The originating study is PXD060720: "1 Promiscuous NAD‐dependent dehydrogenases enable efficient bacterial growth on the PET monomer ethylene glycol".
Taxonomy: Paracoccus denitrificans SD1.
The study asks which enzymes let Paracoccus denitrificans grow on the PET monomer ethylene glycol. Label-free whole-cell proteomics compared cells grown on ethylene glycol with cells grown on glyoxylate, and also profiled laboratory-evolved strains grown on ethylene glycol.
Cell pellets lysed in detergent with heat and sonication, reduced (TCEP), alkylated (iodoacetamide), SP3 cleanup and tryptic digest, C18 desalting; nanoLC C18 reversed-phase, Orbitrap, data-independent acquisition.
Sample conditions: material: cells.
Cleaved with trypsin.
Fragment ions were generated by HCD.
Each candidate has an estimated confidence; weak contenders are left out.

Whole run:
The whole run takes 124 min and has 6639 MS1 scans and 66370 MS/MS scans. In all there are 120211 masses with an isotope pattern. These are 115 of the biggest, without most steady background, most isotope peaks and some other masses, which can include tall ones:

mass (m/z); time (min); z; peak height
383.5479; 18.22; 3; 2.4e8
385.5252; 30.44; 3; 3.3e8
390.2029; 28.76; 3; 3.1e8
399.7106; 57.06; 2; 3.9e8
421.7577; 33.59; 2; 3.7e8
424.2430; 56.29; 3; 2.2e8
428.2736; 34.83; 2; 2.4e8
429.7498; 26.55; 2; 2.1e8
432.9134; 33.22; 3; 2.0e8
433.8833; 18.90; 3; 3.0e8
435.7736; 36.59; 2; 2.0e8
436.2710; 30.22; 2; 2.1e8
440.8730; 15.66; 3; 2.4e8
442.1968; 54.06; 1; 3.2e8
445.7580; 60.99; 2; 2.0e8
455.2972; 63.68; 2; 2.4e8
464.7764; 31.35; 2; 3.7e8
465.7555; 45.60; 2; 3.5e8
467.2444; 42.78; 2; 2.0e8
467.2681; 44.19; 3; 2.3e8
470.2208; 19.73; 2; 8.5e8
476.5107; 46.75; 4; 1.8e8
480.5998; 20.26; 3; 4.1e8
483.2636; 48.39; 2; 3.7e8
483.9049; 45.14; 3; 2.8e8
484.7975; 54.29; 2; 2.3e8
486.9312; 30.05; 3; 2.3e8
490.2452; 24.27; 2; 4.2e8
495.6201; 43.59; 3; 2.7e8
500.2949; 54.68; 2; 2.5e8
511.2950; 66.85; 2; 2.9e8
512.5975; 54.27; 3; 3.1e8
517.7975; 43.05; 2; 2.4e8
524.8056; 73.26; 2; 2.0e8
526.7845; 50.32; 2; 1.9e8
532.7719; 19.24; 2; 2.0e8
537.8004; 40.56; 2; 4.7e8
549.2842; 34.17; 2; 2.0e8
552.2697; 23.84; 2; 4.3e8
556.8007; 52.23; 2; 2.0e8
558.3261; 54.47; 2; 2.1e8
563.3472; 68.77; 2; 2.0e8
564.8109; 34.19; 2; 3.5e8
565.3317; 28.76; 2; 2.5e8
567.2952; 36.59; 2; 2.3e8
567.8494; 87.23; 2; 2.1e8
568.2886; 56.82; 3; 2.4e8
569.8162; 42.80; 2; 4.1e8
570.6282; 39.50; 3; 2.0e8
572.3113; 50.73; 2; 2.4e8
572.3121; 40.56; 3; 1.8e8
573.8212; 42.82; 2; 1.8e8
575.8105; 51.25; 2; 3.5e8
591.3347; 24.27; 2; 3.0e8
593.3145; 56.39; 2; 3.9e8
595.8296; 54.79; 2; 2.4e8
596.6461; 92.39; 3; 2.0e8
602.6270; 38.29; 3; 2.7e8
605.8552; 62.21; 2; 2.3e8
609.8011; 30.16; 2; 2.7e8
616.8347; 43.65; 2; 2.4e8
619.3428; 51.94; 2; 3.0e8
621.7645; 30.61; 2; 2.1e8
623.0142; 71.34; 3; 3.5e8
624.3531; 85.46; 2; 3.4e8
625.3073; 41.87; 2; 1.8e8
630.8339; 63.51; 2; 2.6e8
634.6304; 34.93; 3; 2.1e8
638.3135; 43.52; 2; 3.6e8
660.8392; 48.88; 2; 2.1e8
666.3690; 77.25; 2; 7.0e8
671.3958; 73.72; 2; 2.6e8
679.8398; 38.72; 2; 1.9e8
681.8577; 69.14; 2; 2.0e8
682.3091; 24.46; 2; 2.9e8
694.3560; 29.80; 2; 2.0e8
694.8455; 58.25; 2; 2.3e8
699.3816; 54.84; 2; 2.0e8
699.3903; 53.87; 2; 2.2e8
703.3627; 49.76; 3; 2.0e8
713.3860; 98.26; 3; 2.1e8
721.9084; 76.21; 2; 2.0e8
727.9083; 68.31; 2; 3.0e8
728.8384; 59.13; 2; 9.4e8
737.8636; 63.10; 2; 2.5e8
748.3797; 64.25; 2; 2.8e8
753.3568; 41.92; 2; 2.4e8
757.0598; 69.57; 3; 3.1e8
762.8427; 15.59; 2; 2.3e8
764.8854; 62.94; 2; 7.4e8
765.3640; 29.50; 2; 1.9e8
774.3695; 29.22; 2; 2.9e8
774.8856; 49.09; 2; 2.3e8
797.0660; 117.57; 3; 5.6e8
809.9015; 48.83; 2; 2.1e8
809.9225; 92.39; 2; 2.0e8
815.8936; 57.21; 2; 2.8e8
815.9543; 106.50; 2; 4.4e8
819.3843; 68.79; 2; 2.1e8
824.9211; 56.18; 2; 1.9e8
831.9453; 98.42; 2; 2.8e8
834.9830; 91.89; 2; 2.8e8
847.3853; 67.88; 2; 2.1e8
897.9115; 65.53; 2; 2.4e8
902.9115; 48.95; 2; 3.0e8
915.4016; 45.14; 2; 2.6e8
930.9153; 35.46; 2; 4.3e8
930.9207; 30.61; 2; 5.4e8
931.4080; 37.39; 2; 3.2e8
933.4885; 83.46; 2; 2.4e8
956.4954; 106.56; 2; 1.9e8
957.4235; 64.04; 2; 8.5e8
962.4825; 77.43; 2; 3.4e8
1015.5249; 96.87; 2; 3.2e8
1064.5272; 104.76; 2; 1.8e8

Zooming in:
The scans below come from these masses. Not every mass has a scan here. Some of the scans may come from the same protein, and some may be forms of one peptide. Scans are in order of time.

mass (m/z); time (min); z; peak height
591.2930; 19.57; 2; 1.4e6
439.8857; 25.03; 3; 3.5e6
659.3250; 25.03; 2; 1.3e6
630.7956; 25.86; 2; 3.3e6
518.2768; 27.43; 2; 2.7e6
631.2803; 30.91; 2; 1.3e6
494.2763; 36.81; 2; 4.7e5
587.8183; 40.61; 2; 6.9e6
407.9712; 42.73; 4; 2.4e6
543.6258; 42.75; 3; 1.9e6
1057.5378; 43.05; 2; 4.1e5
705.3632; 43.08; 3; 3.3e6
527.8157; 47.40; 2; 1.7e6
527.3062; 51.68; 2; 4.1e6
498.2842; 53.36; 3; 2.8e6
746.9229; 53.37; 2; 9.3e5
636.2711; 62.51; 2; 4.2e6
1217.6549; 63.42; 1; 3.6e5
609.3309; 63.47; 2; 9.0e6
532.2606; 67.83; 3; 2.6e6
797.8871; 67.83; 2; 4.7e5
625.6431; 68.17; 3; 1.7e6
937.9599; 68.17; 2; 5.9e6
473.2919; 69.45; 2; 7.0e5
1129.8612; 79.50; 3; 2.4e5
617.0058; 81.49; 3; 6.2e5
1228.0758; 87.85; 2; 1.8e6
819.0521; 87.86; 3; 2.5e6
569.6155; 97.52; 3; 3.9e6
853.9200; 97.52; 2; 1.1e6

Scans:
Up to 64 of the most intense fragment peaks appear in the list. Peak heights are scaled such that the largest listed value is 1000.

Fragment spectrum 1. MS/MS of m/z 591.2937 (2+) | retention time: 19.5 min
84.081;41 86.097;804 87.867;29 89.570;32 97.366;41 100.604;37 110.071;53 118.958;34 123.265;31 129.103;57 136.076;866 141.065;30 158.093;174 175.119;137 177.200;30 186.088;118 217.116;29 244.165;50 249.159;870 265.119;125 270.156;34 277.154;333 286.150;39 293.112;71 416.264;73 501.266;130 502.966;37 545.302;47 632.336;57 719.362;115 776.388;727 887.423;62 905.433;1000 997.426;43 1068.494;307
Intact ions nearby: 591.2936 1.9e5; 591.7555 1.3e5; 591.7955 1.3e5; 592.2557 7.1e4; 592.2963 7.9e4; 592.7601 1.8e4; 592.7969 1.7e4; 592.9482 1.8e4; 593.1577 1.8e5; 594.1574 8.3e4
Assigned peaks: 175.12 y1 +R, 416.26 y3 +IQ, 545.30 y4 +E, 632.34 y5 +S, 719.36 y6 +S, 776.39 y7 +G, 905.43 y8 +E, 1068.49 y9 +Y, 277.15 b2 +IY, 158.09 y1-NH3, 286.15 y2-NH3, 887.42 y8-H2O, 249.16 a2, 265.12 YE-CO internal, 293.11 YE internal, 86.10 immonium L/I, 136.08 immonium Y
Assignment: IYEGSSEIQR
ID confidence: very strong, 99%
Next best: -
From: 3-sulfinopropanoyl-CoA desulfinase (Pden_0714, A1AZY2)

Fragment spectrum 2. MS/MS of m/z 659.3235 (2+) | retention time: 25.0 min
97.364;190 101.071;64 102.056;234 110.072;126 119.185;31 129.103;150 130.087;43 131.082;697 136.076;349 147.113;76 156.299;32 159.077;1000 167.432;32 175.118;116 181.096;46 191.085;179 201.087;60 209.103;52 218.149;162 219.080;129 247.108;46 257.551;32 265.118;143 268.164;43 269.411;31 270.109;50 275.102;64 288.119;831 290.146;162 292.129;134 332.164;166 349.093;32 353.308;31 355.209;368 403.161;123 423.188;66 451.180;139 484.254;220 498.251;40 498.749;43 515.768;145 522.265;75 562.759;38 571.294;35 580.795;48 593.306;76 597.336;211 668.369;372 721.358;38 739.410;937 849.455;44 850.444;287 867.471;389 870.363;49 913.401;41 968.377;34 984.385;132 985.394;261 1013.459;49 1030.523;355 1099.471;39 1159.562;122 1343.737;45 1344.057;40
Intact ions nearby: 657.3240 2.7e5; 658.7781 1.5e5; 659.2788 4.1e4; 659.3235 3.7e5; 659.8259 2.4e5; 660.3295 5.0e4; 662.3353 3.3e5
Assigned peaks: 147.11 y1 +K, 218.15 y2 +A, 355.21 y3 +H, 484.25 y4 +E, 597.34 y5 +L, 668.37 y6 +A, 739.41 y7 +A, 867.47 y8 +Q, 1030.52 y9 +Y, 515.77 y9^2, 1159.56 y10 +E, 159.08 b2 +SA, 288.12 b3 +E, 451.18 b4 +Y, 129.10 y1-H2O, 130.09 y1-NH3, 849.46 y8-H2O, 850.44 y8-NH3, 571.29 y10-H2O^2, 270.11 b3-H2O, 131.08 a2, 423.19 a4, 201.09 AE internal, 209.10 HA internal, 292.13 YQ internal, 101.07 immonium Q, 102.06 immonium E, 110.07 immonium H, 136.08 immonium Y
Assignment: SAEYQAALEHAK
ID confidence: very strong, 99%
Next best: -
From: DUF1330 domain-containing protein (Pden_0599, A1AZL7)

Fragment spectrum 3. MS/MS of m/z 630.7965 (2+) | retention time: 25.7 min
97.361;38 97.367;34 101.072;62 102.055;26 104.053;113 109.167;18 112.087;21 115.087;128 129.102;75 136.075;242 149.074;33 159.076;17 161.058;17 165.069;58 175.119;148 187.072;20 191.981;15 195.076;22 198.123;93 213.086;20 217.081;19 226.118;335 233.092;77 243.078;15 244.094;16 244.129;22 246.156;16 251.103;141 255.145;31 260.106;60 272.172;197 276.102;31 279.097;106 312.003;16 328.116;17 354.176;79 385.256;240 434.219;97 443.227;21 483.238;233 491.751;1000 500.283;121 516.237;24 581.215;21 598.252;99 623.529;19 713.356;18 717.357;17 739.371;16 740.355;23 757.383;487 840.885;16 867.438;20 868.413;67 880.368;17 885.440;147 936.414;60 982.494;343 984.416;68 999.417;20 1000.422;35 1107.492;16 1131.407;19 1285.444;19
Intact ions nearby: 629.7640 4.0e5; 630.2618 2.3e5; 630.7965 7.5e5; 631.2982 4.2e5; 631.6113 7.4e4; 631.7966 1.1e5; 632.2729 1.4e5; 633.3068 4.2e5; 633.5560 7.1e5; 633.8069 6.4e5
Assigned peaks: 175.12 y1 +R, 272.17 y2 +P, 385.26 y3 +L, 500.28 y4 +D, 757.38 y6 +QE, 885.44 y7 +Q, 443.23 y7^2, 982.49 y8 +P, 491.75 y8^2, 279.10 b2 +YD, 255.15 y2-NH3, 739.37 y6-H2O, 740.36 y6-NH3, 867.44 y7-H2O, 868.41 y7-NH3, 434.22 y7-H2O^2, 483.24 y8-NH3^2, 251.10 a2, 198.12 PQ-CO internal, 213.09 DP internal, 226.12 PQ internal, 354.18 PQQ internal, 101.07 immonium Q, 102.06 immonium E, 112.09 immonium R-NH3, 136.08 immonium Y
Assignment: YDPQQEDLPR
ID confidence: very strong, 99%
Next best: -
From: Uncharacterized protein (Pden_0255, A1AYM5)

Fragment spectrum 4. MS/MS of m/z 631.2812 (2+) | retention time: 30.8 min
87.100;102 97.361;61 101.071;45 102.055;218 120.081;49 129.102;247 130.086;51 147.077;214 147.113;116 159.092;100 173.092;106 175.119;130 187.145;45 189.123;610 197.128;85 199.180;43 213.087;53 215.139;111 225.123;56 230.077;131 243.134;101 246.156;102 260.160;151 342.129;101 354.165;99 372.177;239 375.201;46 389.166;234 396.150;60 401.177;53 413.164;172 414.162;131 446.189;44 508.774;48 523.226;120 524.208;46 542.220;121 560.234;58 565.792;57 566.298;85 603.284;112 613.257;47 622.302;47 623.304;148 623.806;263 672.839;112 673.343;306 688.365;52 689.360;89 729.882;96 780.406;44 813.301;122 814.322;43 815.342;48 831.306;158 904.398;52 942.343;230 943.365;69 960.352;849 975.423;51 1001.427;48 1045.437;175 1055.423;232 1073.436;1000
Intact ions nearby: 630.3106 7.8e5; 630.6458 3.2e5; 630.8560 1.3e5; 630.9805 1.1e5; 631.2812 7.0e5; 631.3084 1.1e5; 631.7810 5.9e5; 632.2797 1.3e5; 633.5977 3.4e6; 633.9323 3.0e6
Assigned peaks: 189.12 y2 +LG, 831.31 b7, 960.35 b8 +E, 1073.44 b9 +L, 813.30 b7-H2O, 942.34 b8-H2O, 1055.42 b9-H2O, 102.06 a1, 173.09 a2, 1045.44 a9, 401.18 DER internal
Assignment: EADERDDELLG
ID confidence: strong, 90%
Next best: -
From: Uncharacterized protein (Pden_0255, A1AYM5)

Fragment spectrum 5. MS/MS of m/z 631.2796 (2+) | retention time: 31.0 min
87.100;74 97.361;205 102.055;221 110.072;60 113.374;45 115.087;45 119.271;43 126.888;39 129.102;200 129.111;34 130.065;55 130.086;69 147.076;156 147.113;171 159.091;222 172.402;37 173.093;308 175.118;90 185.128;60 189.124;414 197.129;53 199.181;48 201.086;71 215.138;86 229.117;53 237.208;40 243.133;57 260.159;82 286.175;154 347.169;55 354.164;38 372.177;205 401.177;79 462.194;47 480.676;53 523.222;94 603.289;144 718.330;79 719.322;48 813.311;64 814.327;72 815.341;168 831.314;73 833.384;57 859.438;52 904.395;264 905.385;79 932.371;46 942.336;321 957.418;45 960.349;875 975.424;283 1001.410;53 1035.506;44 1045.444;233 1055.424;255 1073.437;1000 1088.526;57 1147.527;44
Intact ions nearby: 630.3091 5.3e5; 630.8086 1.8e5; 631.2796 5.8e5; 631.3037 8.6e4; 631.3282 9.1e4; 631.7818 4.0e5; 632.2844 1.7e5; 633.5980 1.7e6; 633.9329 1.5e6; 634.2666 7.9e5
The same precursor as scan 4 and at about the same time. Shared peaks include that scan's b7, b8, b9 and y2.
Assigned peaks: 189.12 y2 +LG, 201.09 b2 +EA, 831.31 b7, 960.35 b8 +E, 480.68 b8^2, 1073.44 b9 +L, 813.31 b7-H2O, 942.34 b8-H2O, 1055.42 b9-H2O, 102.06 a1, 173.09 a2, 1045.44 a9, 215.14 EL-CO internal, 243.13 EL internal, 401.18 DER internal
Assignment: EADERDDELLG
ID confidence: strong, 90%
Next best: -
From: Uncharacterized protein (Pden_0255, A1AYM5)

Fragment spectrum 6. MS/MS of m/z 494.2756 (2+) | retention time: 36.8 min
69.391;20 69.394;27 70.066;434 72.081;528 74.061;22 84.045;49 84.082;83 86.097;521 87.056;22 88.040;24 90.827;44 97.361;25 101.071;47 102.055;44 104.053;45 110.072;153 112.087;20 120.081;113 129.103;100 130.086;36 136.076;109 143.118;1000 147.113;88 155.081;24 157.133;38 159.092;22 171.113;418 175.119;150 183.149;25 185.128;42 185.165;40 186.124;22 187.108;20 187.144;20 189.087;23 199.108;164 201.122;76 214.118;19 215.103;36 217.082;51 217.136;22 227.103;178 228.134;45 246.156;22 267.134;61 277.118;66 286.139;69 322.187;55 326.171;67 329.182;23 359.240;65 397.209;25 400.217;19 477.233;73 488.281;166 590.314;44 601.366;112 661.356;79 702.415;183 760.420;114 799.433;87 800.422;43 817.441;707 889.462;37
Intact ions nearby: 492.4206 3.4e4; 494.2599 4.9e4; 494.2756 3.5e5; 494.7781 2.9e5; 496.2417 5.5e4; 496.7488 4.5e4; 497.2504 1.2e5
Assigned peaks: 175.12 y1 +R, 246.16 y2 +A, 359.24 y3 +I, 488.28 y4 +E, 601.37 y5 +L, 702.42 y6 +T, 817.44 y7 +D, 171.11 b2 +AV, 286.14 b3 +D, 799.43 y7-H2O, 800.42 y7-NH3, 400.22 y7-H2O^2, 143.12 a2, 157.13 IA-CO internal, 185.13 IA internal, 187.11 VD-CO internal, 189.09 DT-CO internal, 215.10 VD internal, 217.08 DT internal, 72.08 immonium V, 74.06 immonium T, 84.05 immonium E-H2O, 86.10 immonium L/I, 88.04 immonium D, 102.06 immonium E, 112.09 immonium R-NH3
Assignment: AVDTLEIAR
ID confidence: very strong, 99%
Next best: -
From: DNA polymerase III subunit epsilon (dnaQ, A1B5V5)

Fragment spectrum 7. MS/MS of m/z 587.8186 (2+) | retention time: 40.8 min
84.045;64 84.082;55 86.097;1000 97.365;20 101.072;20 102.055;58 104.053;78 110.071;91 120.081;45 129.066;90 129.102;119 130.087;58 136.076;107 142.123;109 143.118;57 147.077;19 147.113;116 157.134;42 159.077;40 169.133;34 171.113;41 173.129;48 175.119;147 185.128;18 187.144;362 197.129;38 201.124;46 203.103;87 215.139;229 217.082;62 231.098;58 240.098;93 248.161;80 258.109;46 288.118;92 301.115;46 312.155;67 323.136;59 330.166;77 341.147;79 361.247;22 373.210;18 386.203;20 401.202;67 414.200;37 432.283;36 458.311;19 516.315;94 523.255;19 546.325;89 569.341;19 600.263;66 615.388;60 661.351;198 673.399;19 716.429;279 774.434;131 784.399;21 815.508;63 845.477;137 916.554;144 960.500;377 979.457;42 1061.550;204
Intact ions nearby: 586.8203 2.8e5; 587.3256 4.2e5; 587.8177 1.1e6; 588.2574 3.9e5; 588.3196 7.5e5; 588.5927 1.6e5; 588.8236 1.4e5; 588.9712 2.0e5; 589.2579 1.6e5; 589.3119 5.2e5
Assigned peaks: 147.11 y1 +K, 248.16 y2 +T, 361.25 y3 +L, 432.28 y4 +A, 546.33 y5 +N, 661.35 y6 +D, 774.43 y7 +I, 845.48 y8 +A, 960.50 y9 +D, 1061.55 y10 +T, 215.14 b2 +IT, 330.17 b3 +D, 401.20 b4 +A, 129.10 y1-H2O, 130.09 y1-NH3, 197.13 b2-H2O, 312.16 b3-H2O, 187.14 a2, 373.21 a4, 157.13 AI-CO internal, 185.13 AI internal, 217.08 TD internal, 288.12 TDA internal, 301.12 DNA internal, 414.20 AIDN internal, 84.08 immonium K-NH3, 86.10 immonium L/I
Assignment: ITDAIDNALTK
ID confidence: very strong, 99%
Next best: -
From: Hypotaurine/taurine--pyruvate aminotransferase (hpa/tpa, A1B9Z3)

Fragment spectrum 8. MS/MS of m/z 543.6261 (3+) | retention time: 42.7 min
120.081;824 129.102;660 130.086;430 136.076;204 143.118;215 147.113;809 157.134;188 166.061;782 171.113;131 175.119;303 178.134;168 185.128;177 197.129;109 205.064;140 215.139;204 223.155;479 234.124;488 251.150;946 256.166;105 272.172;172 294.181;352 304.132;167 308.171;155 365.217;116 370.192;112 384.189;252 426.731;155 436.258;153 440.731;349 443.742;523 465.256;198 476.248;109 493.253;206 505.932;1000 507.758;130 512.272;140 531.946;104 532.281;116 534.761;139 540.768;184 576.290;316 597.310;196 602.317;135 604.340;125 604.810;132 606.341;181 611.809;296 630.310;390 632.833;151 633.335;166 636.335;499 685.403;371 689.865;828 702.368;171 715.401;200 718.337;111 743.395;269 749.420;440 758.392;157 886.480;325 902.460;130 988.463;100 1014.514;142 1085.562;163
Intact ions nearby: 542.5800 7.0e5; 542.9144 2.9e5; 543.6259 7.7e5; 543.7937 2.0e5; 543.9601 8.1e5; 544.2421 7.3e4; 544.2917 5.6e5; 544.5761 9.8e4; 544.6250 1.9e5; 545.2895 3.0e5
Assigned peaks: 147.11 y1 +K, 294.18 y2 +F, 365.22 y3 +A, 436.26 y4 +A, 636.34 y6 +AE, 749.42 y7 +I, 886.48 y8 +H, 443.74 y8^2, 512.27 y9^2 +H, 604.81 y11^2 +NA, 689.87 y13^2 +GL, 758.39 y14^2 +H, 505.93 y14^3, 251.15 b2 +IH, 308.17 b3 +G, 606.34 b6 +LNA, 743.40 b7 +H, 440.73 b8^2 +H, 597.31 b11^2 +IAE, 632.83 b12^2 +A, 129.10 y1-H2O, 130.09 y1-NH3, 223.16 a2, 715.40 a7, 143.12 GL-CO internal, 157.13 IA-CO internal, 171.11 GL internal, 185.13 IA internal, 120.08 immonium F, 633.34 b12^2+i
Assignment: IHGLNAHHIAEAAFK
ID confidence: very strong, 99%
Next best: -
From: Imidazoleglycerol-phosphate dehydratase (hisB, A1B384)

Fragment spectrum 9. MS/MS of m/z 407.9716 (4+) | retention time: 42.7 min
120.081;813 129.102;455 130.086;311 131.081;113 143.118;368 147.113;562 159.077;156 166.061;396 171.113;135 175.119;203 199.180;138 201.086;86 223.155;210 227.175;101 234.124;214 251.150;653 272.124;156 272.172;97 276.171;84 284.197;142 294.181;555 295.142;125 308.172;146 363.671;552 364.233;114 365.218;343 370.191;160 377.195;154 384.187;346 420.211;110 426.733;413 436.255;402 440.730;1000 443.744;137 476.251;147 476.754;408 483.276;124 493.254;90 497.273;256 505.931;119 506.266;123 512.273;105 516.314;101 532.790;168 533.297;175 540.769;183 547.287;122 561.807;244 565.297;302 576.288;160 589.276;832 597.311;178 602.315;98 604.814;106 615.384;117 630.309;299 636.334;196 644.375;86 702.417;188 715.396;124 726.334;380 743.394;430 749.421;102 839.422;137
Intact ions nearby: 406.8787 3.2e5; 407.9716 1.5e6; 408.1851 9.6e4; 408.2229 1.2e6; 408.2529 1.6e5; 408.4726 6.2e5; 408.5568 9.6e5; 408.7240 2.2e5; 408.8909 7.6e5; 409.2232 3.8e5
Same neutral mass as scan 8, in a different charge state and at about the same time. Shared peaks include that scan's y3, y4, y6, y7, y8^2, y9^2, y11^2 and y14^3.
Assigned peaks: 147.11 y1 +K, 294.18 y2 +F, 365.22 y3 +A, 436.26 y4 +A, 565.30 y5 +E, 636.33 y6 +A, 749.42 y7 +I, 443.74 y8^2 +H, 512.27 y9^2 +H, 604.81 y11^2 +NA, 505.93 y14^3 +HGL, 251.15 b2 +IH, 308.17 b3 +G, 743.39 b7, 440.73 b8^2 +H, 497.27 b9^2 +I, 532.79 b10^2 +A, 597.31 b11^2 +E, 129.10 y1-H2O, 130.09 y1-NH3, 276.17 y2-H2O, 547.29 y5-H2O, 223.16 a2, 715.40 a7, 143.12 GL-CO internal, 171.11 GL internal, 201.09 AE internal, 272.12 AEA internal, 120.08 immonium F, 506.27 y14^3+i, 533.30 b10^2+i
Assignment: IHGLNAHHIAEAAFK
ID confidence: very strong, 99%
Next best: -
From: Imidazoleglycerol-phosphate dehydratase (hisB, A1B384)

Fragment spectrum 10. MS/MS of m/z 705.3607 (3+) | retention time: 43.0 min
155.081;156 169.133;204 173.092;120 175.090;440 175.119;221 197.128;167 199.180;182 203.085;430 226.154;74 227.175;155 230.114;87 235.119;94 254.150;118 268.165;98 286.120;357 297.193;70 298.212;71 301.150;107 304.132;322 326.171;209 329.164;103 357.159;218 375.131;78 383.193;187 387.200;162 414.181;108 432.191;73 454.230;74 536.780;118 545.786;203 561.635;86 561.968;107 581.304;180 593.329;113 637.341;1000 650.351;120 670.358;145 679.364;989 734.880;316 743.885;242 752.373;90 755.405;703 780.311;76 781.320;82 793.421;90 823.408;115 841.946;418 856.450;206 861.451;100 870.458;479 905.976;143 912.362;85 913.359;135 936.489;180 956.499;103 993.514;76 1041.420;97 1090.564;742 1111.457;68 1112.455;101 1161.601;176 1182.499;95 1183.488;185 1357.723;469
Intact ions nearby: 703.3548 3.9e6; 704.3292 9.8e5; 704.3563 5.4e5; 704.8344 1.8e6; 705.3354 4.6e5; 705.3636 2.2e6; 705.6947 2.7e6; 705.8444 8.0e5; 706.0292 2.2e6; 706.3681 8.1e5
Assigned peaks: 175.12 y1 +R, 387.20 y3 +PD, 755.41 y7, 856.45 y8 +T, 993.51 y9 +H, 1090.56 y10 +P, 545.79 y10^2, 1161.60 y11 +A, 581.30 y11^2, 1357.72 y13 +PV, 679.36 y13^2, 743.89 y14^2 +E, 793.42 y15^2 +V, 841.95 y16^2 +P, 870.46 y17^2 +G, 905.98 y18^2 +A, 956.50 y19^2 +T, 203.09 b2 +AM, 304.13 b3 +T, 432.19 b5 +AG, 536.78 y10-H2O^2, 670.36 y13-H2O^2, 734.88 y14-H2O^2, 861.45 y17-H2O^2, 286.12 b3-H2O, 357.16 b4-H2O, 414.18 b5-H2O, 175.09 a2, 155.08 GP internal, 169.13 PV-CO internal, 173.09 TA internal, 197.13 PV internal, 230.11 TAG internal, 235.12 PH internal, 254.15 GPV internal, 268.17 PVA internal, 326.17 PVE internal, 383.19 GPVE internal, 593.33 PVEPVA internal
Assignment: AMTAGPVEPVAPHTPATVPDR
ID confidence: very strong, 99%
Next best: -
From: Uncharacterized protein (Pden_0255, A1AYM5)

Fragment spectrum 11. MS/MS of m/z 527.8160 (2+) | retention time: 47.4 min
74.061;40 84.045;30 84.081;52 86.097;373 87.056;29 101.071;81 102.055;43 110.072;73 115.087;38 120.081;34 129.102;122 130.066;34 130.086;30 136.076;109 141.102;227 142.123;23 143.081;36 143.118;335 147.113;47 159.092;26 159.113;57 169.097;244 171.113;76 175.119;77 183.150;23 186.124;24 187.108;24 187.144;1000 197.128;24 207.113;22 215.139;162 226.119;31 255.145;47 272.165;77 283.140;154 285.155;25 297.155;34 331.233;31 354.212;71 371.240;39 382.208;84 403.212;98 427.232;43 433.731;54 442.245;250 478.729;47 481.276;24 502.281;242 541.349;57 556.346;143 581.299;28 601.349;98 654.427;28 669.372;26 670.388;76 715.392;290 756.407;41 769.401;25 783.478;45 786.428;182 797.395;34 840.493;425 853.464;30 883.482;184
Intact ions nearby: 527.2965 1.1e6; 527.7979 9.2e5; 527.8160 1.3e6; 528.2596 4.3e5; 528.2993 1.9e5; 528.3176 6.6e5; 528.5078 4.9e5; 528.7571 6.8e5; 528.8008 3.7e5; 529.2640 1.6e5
Assigned peaks: 147.11 y1 +K, 331.23 y3 +AL, 556.35 y5 +PQ, 670.39 y6 +N, 783.48 y7 +L, 840.49 y8 +G, 215.14 b2 +TI, 129.10 y1-H2O, 130.09 y1-NH3, 197.13 b2-H2O, 481.28 b5-H2O, 74.06 a1, 187.14 a2, 285.16 GLN internal, 297.16 PQA internal, 382.21 GLNP internal, 84.05 immonium Q-NH3, 84.08 immonium K-NH3, 86.10 immonium L/I, 87.06 immonium N, 101.07 immonium Q
Assignment: TIGLNPQALK
ID confidence: very strong, 99%
Next best: -
From: ABC-3 protein (Pden_1257, A1B1G8)

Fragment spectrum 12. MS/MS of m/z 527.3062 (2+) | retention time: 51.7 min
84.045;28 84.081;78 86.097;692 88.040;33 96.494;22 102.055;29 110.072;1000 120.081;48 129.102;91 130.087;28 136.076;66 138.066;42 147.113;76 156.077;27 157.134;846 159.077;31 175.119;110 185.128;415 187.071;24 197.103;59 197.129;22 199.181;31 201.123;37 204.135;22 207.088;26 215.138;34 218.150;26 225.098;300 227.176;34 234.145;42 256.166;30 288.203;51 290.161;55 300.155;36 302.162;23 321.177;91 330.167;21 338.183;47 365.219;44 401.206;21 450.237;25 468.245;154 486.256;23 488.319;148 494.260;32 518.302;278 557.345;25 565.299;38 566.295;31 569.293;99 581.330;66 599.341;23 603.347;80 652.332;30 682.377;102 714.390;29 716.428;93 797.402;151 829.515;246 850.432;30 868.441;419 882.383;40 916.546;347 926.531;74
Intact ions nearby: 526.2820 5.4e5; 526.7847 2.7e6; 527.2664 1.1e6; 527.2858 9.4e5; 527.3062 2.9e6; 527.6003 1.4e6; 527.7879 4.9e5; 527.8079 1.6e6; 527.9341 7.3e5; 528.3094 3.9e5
Assigned peaks: 175.12 y1 +R, 488.32 y4 +LTV, 603.35 y5 +D, 716.43 y6 +I, 829.52 y7 +L, 916.55 y8 +S, 225.10 b2 +HS, 338.18 b3 +L, 566.30 b5 +ID, 207.09 b2-H2O, 197.10 a2, 518.30 p-H2O^2, 197.13 LT-H2O internal, 199.18 LI-CO internal, 201.12 SL internal, 215.14 LT internal, 227.18 LI internal, 330.17 DLT internal, 86.10 immonium L/I, 88.04 immonium D, 110.07 immonium H
Assignment: HSLIDLTVR
ID confidence: very strong, 99%
Next best: -
From: Imidazoleglycerol-phosphate dehydratase (hisB, A1B384)

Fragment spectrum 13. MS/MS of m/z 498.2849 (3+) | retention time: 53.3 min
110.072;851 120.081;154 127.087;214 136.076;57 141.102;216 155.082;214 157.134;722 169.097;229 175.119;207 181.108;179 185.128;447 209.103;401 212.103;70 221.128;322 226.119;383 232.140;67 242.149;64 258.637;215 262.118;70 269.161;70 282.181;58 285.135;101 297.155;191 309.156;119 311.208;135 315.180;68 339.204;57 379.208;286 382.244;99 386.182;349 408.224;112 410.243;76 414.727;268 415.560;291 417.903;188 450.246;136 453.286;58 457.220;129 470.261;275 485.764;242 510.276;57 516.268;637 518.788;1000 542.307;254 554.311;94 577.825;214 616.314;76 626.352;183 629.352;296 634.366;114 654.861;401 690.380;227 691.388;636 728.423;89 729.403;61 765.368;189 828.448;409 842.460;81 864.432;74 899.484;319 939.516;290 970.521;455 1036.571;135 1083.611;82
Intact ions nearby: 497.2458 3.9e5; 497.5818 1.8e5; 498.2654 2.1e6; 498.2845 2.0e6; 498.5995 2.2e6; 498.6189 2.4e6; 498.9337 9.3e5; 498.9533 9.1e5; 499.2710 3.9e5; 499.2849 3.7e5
Assigned peaks: 175.12 y1 +R, 634.37 y6, 691.39 y7 +G, 828.45 y8 +H, 414.73 y8^2, 899.48 y9 +A, 450.25 y9^2, 970.52 y10 +A, 485.76 y10^2, 1083.61 y11 +I, 542.31 y11^2, 577.83 y12^2 +A, 626.35 y13^2 +P, 417.90 y13^3, 654.86 y14^2 +G, 690.38 y15^2 +A, 185.13 b2 +LA, 242.15 b3 +G, 339.20 b4 +P, 410.24 b5 +A, 157.13 a2, 311.21 a4, 382.24 a5, 127.09 GP-CO internal, 141.10 PA-CO internal, 155.08 GP internal, 169.10 PA internal, 181.11 AH-CO internal, 209.10 AH internal, 226.12 AGP internal, 282.18 PAI internal, 297.16 AGPA internal, 110.07 immonium H, 120.08 immonium F
Assignment: LAGPAIAAHGGAFLAR
ID confidence: very strong, 99%
Next best: -
From: DUF1330 domain-containing protein (Pden_0599, A1AZL7)

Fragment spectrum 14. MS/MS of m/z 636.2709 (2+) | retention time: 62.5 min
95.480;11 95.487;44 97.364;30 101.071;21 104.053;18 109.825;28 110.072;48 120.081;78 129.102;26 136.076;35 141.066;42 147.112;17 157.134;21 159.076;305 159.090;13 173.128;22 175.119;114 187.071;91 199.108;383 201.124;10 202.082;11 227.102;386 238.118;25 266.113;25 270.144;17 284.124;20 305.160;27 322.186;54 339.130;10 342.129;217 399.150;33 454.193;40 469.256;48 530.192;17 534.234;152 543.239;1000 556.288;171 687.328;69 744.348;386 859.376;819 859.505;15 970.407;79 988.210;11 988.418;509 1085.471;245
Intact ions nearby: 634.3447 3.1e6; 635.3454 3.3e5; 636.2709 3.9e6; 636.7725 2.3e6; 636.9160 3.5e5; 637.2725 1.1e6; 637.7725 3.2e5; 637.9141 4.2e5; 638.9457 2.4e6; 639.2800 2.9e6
Assigned peaks: 175.12 y1 +R, 322.19 y2 +F, 469.26 y3 +F, 556.29 y4 +S, 687.33 y5 +M, 744.35 y6 +G, 859.38 y7 +D, 988.42 y8 +E, 1085.47 y9 +P, 543.24 y9^2, 187.07 b2 +DA, 284.12 b3 +P, 305.16 y2-NH3, 970.41 y8-H2O, 534.23 y9-H2O^2, 266.11 b3-H2O, 159.08 a2, 199.11 PE-CO internal, 227.10 PE internal, 342.13 PED internal, 399.15 PEDG internal, 530.19 PEDGM internal, 104.05 immonium M, 120.08 immonium F
Assignment: DAPEDGMSFFR
ID confidence: very strong, 99%
Next best: -
From: Hypotaurine/taurine--pyruvate aminotransferase (hpa/tpa, A1B9Z3)

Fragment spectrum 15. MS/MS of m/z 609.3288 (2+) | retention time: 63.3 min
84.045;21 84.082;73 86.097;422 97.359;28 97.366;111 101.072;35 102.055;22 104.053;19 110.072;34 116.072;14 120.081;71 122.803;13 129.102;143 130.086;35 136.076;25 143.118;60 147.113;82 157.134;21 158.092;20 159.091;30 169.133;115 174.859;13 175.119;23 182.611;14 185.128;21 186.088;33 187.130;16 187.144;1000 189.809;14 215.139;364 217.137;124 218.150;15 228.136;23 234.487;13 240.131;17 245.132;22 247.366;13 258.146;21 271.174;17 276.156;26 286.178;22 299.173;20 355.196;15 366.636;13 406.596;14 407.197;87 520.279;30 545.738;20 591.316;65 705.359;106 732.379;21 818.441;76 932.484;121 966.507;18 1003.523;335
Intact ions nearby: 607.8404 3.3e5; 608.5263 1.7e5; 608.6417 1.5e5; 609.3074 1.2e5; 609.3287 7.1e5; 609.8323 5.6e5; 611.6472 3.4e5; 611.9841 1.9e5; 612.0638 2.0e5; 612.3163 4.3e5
Assigned peaks: 147.11 y1 +K, 276.16 y2 +E, 407.20 y3 +M, 520.28 y4 +L, 591.32 y5 +A, 705.36 y6 +N, 818.44 y7 +L, 932.48 y8 +N, 1003.52 y9 +A, 215.14 b2 +TL, 286.18 b3 +A, 129.10 y1-H2O, 130.09 y1-NH3, 258.15 y2-H2O, 187.14 a2, 157.13 LA-CO internal, 158.09 AN-CO internal, 185.13 LA internal, 186.09 AN internal, 217.14 LM-CO internal, 228.14 NL internal, 245.13 LM internal, 299.17 LAN internal, 84.05 immonium E-H2O, 84.08 immonium K-NH3, 86.10 immonium L/I, 102.06 immonium E, 104.05 immonium M
Assignment: TLANLNALMEK
ID confidence: very strong, 99%
Next best: -
From: Hypotaurine/taurine--pyruvate aminotransferase (hpa/tpa, A1B9Z3)

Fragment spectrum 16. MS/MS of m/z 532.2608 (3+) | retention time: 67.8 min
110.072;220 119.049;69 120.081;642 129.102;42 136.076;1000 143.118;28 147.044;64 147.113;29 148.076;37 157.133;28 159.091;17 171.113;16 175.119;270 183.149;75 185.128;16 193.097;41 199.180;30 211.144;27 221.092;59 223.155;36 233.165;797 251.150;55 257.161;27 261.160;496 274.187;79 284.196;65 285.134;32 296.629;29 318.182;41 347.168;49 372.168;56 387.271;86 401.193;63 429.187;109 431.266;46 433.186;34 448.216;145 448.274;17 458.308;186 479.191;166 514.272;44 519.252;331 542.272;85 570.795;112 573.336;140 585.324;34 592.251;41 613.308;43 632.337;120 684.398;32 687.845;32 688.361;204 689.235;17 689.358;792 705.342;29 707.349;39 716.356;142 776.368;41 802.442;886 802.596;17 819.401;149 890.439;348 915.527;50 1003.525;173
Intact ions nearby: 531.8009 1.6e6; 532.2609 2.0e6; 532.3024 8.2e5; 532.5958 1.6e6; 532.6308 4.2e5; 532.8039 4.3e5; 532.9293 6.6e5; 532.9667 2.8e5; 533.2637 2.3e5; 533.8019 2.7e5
Assigned peaks: 175.12 y1 +R, 274.19 y2 +V, 387.27 y3 +L, 458.31 y4 +A, 573.34 y5 +D, 688.36 y6 +D, 819.40 y7 +M, 890.44 y8 +A, 1003.53 y9 +L, 570.80 y10^2 +H, 687.85 y12^2 +SF, 716.36 y13^2 +G, 221.09 b2 +YG, 592.25 b5 +SFH, 296.63 b5^2, 776.37 b7 +LA, 257.16 y2-NH3, 707.35 y13-H2O^2, 193.10 a2, 157.13 LA-CO internal, 185.13 LA internal, 223.16 HL-CO internal, 251.15 HL internal, 284.20 ALV internal, 285.13 FH internal, 372.17 SFH internal, 429.19 GSFH internal, 110.07 immonium H, 120.08 immonium F, 136.08 immonium Y
Assignment: YGSFHLAMDDALVR
ID confidence: very strong, 99%
Next best: -
From: Imidazoleglycerol-phosphate dehydratase (hisB, A1B384)

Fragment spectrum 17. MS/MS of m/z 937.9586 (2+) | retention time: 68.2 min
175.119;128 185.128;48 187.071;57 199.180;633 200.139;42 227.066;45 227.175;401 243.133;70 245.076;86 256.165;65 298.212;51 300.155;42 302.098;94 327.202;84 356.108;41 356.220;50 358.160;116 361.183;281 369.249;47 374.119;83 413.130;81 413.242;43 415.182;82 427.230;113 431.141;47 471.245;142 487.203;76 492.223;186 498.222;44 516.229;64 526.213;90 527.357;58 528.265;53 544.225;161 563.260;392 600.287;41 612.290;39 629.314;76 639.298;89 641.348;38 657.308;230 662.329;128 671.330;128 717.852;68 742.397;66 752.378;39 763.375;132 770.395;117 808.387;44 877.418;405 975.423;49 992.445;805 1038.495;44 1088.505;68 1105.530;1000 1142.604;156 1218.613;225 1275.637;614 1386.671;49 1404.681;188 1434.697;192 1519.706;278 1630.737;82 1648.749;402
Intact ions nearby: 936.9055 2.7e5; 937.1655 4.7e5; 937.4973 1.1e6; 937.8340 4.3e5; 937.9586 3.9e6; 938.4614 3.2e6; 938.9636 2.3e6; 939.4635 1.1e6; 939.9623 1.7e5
Assigned peaks: 175.12 y1 +R, 361.18 y3 +GE, 492.22 y4 +M, 563.26 y5 +A, 662.33 y6 +V, 763.38 y7 +T, 877.42 y8 +N, 992.45 y9 +D, 1105.53 y10 +L, 1218.61 y11 +L, 1275.64 y12 +G, 1404.68 y13 +E, 1519.71 y14 +D, 1648.75 y15 +E, 227.18 b2 +II, 356.22 b3 +E, 471.25 b4 +D, 600.29 b5 +E, 657.31 b6 +G, 770.40 b7 +L, 975.42 y9-NH3, 1088.51 y10-NH3, 629.31 y12-H2O^2, 1386.67 y13-H2O, 1630.74 y15-H2O, 639.30 b6-H2O, 752.38 b7-H2O, 199.18 a2, 742.40 a7, 187.07 EG internal, 227.07 ED-H2O internal, 243.13 IE internal, 245.08 ED internal, 300.16 EGL internal, 302.10 DEG internal, 356.11 EDE-H2O internal, 358.16 IED internal, 374.12 EDE internal, 413.24 EGLL internal, 415.18 DEGL internal, 431.14 EDEG internal, 487.20 IEDE internal
Assignment: IIEDEGLLDNTVAMGER
ID confidence: very strong, 99%
Next best: -
From: Hypotaurine/taurine--pyruvate aminotransferase (hpa/tpa, A1B9Z3)

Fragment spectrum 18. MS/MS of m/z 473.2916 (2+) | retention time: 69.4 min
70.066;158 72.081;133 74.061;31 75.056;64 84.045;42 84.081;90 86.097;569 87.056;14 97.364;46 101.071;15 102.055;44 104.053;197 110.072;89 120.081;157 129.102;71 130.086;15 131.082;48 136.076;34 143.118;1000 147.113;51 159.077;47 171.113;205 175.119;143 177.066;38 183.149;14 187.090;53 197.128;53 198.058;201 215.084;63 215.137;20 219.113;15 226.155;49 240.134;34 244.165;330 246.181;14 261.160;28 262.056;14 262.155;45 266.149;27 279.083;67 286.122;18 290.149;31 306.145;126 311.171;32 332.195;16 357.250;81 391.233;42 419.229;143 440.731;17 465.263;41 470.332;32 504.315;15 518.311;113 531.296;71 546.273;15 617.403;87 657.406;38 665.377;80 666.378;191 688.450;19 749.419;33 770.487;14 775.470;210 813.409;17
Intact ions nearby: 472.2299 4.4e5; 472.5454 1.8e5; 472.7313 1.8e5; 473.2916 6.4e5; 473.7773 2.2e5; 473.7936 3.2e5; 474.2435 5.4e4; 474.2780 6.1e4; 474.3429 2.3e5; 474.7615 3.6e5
Assigned peaks: 147.11 y1 +K, 244.17 y2 +P, 357.25 y3 +L, 470.33 y4 +I, 617.40 y5 +F, 775.47 y7 +SA, 171.11 b2 +GI, 129.10 y1-H2O, 130.09 y1-NH3, 226.16 y2-H2O, 240.13 b3-H2O, 311.17 b4-H2O, 143.12 a2, 131.08 SA-CO internal, 159.08 SA internal, 219.11 AF internal, 261.16 FI internal, 306.15 SAF internal, 332.20 AFI internal, 419.23 ISAF internal, 70.07 immonium P, 84.08 immonium K-NH3, 86.10 immonium L/I, 120.08 immonium F
Assignment: GISAFILPK
ID confidence: very strong, 99%
Next best: -
From: 3-sulfinopropanoyl-CoA desulfinase (Pden_0714, A1AZY2)

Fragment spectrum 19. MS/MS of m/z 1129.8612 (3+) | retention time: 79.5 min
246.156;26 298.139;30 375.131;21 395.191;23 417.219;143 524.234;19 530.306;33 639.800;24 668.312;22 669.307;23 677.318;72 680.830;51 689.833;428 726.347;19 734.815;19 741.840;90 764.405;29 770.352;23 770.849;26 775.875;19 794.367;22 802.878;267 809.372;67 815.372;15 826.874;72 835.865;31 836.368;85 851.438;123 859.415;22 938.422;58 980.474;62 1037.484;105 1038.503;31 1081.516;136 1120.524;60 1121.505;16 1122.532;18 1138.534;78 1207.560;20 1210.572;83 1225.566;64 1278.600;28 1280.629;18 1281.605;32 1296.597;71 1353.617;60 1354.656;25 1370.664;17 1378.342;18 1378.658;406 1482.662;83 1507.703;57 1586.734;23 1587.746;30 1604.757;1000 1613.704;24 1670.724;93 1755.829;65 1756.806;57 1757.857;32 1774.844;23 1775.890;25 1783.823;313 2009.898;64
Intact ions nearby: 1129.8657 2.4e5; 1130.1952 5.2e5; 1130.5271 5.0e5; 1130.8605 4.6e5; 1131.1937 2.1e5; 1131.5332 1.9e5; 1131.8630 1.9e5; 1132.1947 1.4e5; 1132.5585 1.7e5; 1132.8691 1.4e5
Assigned peaks: 246.16 y2 +AR, 417.22 y4 +GN, 530.31 y5 +I, 764.41 y7 +SF, 851.44 y8 +S, 980.47 y9 +E, 1081.52 y10 +T, 1210.57 y11 +E, 1281.61 y12 +A, 1378.66 y13 +P, 689.83 y13^2, 1507.70 y14 +E, 1604.76 y15 +P, 802.88 y15^2, 859.42 y16^2 +L, 1774.84 y17 +G, 809.37 b8, 938.42 b9 +E, 1037.48 b10 +V, 1138.53 b11 +T, 1225.57 b12 +S, 1296.60 b13 +A, 1353.62 b14 +G, 677.32 b14^2, 1482.66 b15 +E, 741.84 b15^2, 1613.70 b16 +M, 1670.72 b17 +G, 835.87 b17^2, 1783.82 b18 +L, 2009.90 b20 +PE, 680.83 y13-H2O^2, 1586.73 y15-H2O, 1587.75 y15-NH3, 794.37 y15-NH3^2, 1757.86 y17-NH3, 1120.52 b11-H2O, 1207.56 b12-H2O, 1278.60 b13-H2O, 639.80 b13-H2O^2, 668.31 b14-H2O^2, 826.87 b17-H2O^2, 298.14 EPA internal, 375.13 GEMG internal, 395.19 PEPA internal, 524.23 PEPAE internal
Assignment: AMMAPHGIEVTSAGEMGLPEPAETESSFIGNAR
ID confidence: very strong, 99%
Next best: -
From: dITP/XTP pyrophosphatase (Pden_0011, A1AXY4)

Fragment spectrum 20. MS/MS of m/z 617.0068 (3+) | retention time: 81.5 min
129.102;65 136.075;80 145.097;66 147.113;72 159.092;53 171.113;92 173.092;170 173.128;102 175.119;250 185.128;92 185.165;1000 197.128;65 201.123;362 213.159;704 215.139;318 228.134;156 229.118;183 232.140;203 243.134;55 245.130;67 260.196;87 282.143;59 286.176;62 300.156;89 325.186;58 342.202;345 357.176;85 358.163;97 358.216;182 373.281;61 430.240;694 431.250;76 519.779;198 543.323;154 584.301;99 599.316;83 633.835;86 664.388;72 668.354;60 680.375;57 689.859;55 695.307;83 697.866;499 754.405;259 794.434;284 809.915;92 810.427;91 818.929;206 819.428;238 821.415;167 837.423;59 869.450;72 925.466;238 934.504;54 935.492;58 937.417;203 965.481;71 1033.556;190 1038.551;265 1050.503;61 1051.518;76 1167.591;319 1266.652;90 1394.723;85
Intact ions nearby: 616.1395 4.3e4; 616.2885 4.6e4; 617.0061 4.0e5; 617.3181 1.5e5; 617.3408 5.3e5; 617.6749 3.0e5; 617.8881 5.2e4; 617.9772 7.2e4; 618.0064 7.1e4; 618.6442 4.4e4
Assigned peaks: 175.12 y1 +R, 232.14 y2 +G, 430.24 y4 +PT, 543.32 y5 +L, 794.43 y7 +NH, 925.47 y8 +M, 1038.55 y9 +L, 519.78 y9^2, 1167.59 y10 +E, 584.30 y10^2, 1266.65 y11 +V, 633.84 y11^2, 1394.72 y13 +GA, 697.87 y13^2, 754.41 y14^2 +I, 818.93 y15^2 +E, 213.16 b2 +IV, 342.20 b3 +E, 809.92 y15-H2O^2, 185.17 a2, 171.11 IG internal, 201.12 VE-CO internal, 215.14 EI-CO internal, 228.13 GAV internal, 229.12 VE internal, 243.13 EI internal, 245.13 LM internal, 282.14 EIG-H2O internal, 300.16 EIG internal, 357.18 GAVE internal, 819.43 y15^2+i
Assignment: IVEIGAVELMNHLPTGR
ID confidence: very strong, 99%
Next best: -
From: DNA polymerase III subunit epsilon (dnaQ, A1B5V5)

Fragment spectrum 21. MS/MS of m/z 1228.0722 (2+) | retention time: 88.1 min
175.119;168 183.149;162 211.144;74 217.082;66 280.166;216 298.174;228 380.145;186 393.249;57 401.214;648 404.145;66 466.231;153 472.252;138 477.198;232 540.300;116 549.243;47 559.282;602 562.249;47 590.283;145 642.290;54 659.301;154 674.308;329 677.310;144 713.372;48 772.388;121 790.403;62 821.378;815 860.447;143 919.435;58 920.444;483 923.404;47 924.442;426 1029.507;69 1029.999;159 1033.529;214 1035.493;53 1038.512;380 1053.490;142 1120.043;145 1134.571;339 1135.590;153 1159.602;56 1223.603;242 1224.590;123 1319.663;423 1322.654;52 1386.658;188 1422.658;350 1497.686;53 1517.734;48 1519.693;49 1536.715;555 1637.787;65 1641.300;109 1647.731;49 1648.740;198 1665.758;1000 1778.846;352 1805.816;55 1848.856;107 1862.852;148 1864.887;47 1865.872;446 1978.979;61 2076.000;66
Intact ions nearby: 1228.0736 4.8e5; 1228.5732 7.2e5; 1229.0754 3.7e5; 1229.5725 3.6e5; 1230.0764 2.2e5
Assigned peaks: 466.23 y4, 924.44 y8, 1053.49 y9 +E, 1223.60 y11 +GI, 1386.66 y12 +Y, 1805.82 y15 +YQQ, 1862.85 y16 +G, 860.45 y8-CH4SO, 1035.49 y9-H2O, 1159.60 y11-CH4SO, 1322.65 y12-CH4SO, 1497.69 y13-NH3, 923.40 b8-H2O
Assignment: TGTWFGYQQYGIEPDFVTM(+15.99)AK
ID confidence: strong, 90%
Next best: -
From: Hypotaurine/taurine--pyruvate aminotransferase (hpa/tpa, A1B9Z3)

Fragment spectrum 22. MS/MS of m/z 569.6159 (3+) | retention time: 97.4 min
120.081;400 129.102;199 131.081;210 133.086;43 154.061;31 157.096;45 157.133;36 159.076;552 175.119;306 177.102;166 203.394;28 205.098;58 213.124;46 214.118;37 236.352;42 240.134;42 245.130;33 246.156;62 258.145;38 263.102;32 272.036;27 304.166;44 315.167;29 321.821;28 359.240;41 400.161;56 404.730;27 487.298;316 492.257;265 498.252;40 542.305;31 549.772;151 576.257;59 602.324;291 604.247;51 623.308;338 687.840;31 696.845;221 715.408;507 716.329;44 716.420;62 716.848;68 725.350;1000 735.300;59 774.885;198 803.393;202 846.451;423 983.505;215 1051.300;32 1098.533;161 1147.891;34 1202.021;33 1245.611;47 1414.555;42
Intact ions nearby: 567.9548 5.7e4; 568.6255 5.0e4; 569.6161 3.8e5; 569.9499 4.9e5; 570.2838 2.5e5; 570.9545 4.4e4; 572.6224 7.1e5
Assigned peaks: 175.12 y1 +R, 246.16 y2 +A, 359.24 y3 +L, 487.30 y4 +Q, 602.32 y5 +D, 715.41 y6 +L, 846.45 y7 +M, 983.51 y8 +H, 492.26 y8^2, 1098.53 y9 +D, 549.77 y9^2, 1245.61 y10 +F, 623.31 y10^2, 696.85 y11^2 +F, 725.35 y12^2 +G, 774.89 y13^2 +V, 803.39 y14^2 +G, 159.08 b2 +TG, 258.15 b3 +V, 315.17 b4 +G, 687.84 y11-H2O^2, 240.13 b3-H2O, 131.08 a2, 129.10 GV-CO internal, 157.10 GV internal, 177.10 GF-CO internal, 205.10 GF internal, 214.12 GVG internal, 245.13 ML internal, 263.10 FD internal, 304.17 VGF internal, 400.16 FDH internal, 120.08 immonium F
Assignment: TGVGFFDHMLDQLAR
ID confidence: very strong, 99%
Next best: -
From: Imidazoleglycerol-phosphate dehydratase (hisB, A1B384)

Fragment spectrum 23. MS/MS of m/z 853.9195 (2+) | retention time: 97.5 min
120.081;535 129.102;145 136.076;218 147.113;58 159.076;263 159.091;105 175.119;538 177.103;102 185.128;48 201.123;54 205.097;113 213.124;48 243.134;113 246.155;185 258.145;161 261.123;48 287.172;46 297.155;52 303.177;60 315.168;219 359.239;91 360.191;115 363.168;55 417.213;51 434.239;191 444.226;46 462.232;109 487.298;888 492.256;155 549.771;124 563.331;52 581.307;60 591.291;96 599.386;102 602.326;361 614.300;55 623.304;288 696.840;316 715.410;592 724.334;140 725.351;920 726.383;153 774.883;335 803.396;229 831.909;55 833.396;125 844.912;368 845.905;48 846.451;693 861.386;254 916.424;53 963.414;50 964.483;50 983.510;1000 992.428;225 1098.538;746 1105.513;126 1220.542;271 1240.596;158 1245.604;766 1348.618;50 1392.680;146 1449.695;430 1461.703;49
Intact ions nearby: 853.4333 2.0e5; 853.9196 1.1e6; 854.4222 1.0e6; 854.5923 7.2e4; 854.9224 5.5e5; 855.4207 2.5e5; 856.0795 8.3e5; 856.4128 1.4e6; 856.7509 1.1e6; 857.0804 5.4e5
Same neutral mass as scan 22, at another charge and at about the same time. Recurring here: that scan's y9, y9^2, y10, y10^2, y11^2, y12^2, y13^2 and y14^2.
Assigned peaks: 175.12 y1 +R, 246.16 y2 +A, 359.24 y3 +L, 487.30 y4 +Q, 602.33 y5 +D, 715.41 y6 +L, 846.45 y7 +M, 983.51 y8 +H, 492.26 y8^2, 1098.54 y9 +D, 549.77 y9^2, 1245.60 y10 +F, 623.30 y10^2, 1392.68 y11 +F, 696.84 y11^2, 1449.70 y12 +G, 725.35 y12^2, 774.88 y13^2 +V, 803.40 y14^2 +G, 159.08 b2 +TG, 258.15 b3 +V, 315.17 b4 +G, 462.23 b5 +F, 724.33 b7 +FD, 861.39 b8 +H, 992.43 b9 +M, 1105.51 b10 +L, 1220.54 b11 +D, 614.30 y10-H2O^2, 297.16 b4-H2O, 444.23 b5-H2O, 591.29 b6-H2O, 287.17 a4, 434.24 a5, 833.40 a8, 844.91 p-H2O^2, 177.10 GF-CO internal, 185.13 LA internal, 205.10 GF internal, 120.08 immonium F
Assignment: TGVGFFDHMLDQLAR
ID confidence: very strong, 99%
Next best: -
From: Imidazoleglycerol-phosphate dehydratase (hisB, A1B384)

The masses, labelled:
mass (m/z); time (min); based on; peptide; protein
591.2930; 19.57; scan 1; IYEGSSEIQR; 3-sulfinopropanoyl-CoA desulfinase (A1AZY2)
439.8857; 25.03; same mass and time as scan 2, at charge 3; SAEYQAALEHAK; DUF1330 domain-containing protein (A1AZL7)
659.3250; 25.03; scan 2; SAEYQAALEHAK; DUF1330 domain-containing protein (A1AZL7)
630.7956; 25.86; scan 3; YDPQQEDLPR; Uncharacterized protein (A1AYM5)
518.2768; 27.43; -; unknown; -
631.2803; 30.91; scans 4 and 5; EADERDDELLG; Uncharacterized protein (A1AYM5)
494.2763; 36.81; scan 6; AVDTLEIAR; dnaQ
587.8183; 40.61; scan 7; ITDAIDNALTK; hpa/tpa
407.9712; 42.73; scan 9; IHGLNAHHIAEAAFK; hisB
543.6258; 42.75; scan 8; IHGLNAHHIAEAAFK; hisB
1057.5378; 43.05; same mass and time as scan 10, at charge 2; AMTAGPVEPVAPHTPATVPDR; Uncharacterized protein (A1AYM5)
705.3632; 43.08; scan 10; AMTAGPVEPVAPHTPATVPDR; Uncharacterized protein (A1AYM5)
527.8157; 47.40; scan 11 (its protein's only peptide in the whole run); TIGLNPQALK; ABC-3 protein (A1B1G8) (rests on one peptide)
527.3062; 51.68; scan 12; HSLIDLTVR; hisB
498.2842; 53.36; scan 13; LAGPAIAAHGGAFLAR; DUF1330 domain-containing protein (A1AZL7)
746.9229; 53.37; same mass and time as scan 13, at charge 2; LAGPAIAAHGGAFLAR; DUF1330 domain-containing protein (A1AZL7)
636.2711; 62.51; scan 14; DAPEDGMSFFR; hpa/tpa
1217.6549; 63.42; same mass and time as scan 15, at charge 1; TLANLNALMEK; hpa/tpa
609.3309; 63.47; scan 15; TLANLNALMEK; hpa/tpa
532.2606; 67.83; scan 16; YGSFHLAMDDALVR; hisB
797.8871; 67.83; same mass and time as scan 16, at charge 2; YGSFHLAMDDALVR; hisB
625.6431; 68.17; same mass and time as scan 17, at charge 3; IIEDEGLLDNTVAMGER; hpa/tpa
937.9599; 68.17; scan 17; IIEDEGLLDNTVAMGER; hpa/tpa
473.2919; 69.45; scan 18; GISAFILPK; 3-sulfinopropanoyl-CoA desulfinase (A1AZY2)
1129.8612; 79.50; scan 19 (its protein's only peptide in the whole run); AMMAPHGIEVTSAGEMGLPEPAETESSFIGNAR; dITP/XTP pyrophosphatase (A1AXY4) (rests on one peptide)
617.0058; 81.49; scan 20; IVEIGAVELMNHLPTGR; dnaQ
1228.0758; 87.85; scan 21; TGTWFGYQQYGIEPDFVTM(+15.99)AK; hpa/tpa
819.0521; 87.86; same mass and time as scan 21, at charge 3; TGTWFGYQQYGIEPDFVTM(+15.99)AK; hpa/tpa
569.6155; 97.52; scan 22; TGVGFFDHMLDQLAR; hisB
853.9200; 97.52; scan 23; TGVGFFDHMLDQLAR; hisB

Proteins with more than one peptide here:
- Scans 1 and 18: 2 peptides of 3-sulfinopropanoyl-CoA desulfinase (Pden_0714, A1AZY2). These scans cover residues 182-190 and 366-375 of its 384 residues.
- Scans 2 and 13: 2 peptides of DUF1330 domain-containing protein (Pden_0599, A1AZL7). These scans cover residues 23-38 and 70-81 of its 96 residues.
- Scans 3, 4, 5 and 10: 3 peptides of Uncharacterized protein (Pden_0255, A1AYM5). These scans cover residues 50-70, 160-169 and 175-185 of its 185 residues.
- Scans 6 and 20: 2 peptides of DNA polymerase III subunit epsilon (dnaQ, A1B5V5). These scans cover residues 21-37 and 116-124 of its 239 residues.
- Scans 7, 14, 15, 17 and 21: 5 peptides of Hypotaurine/taurine--pyruvate aminotransferase (hpa/tpa, A1B9Z3). These scans cover residues 267-287, 311-321, 342-369 and 446-456 of its 459 residues.
- Scans 8, 9, 12, 16, 22 and 23: 4 peptides of Imidazoleglycerol-phosphate dehydratase (hisB, A1B384). These scans cover residues 31-54, 91-104 and 154-168 of its 195 residues.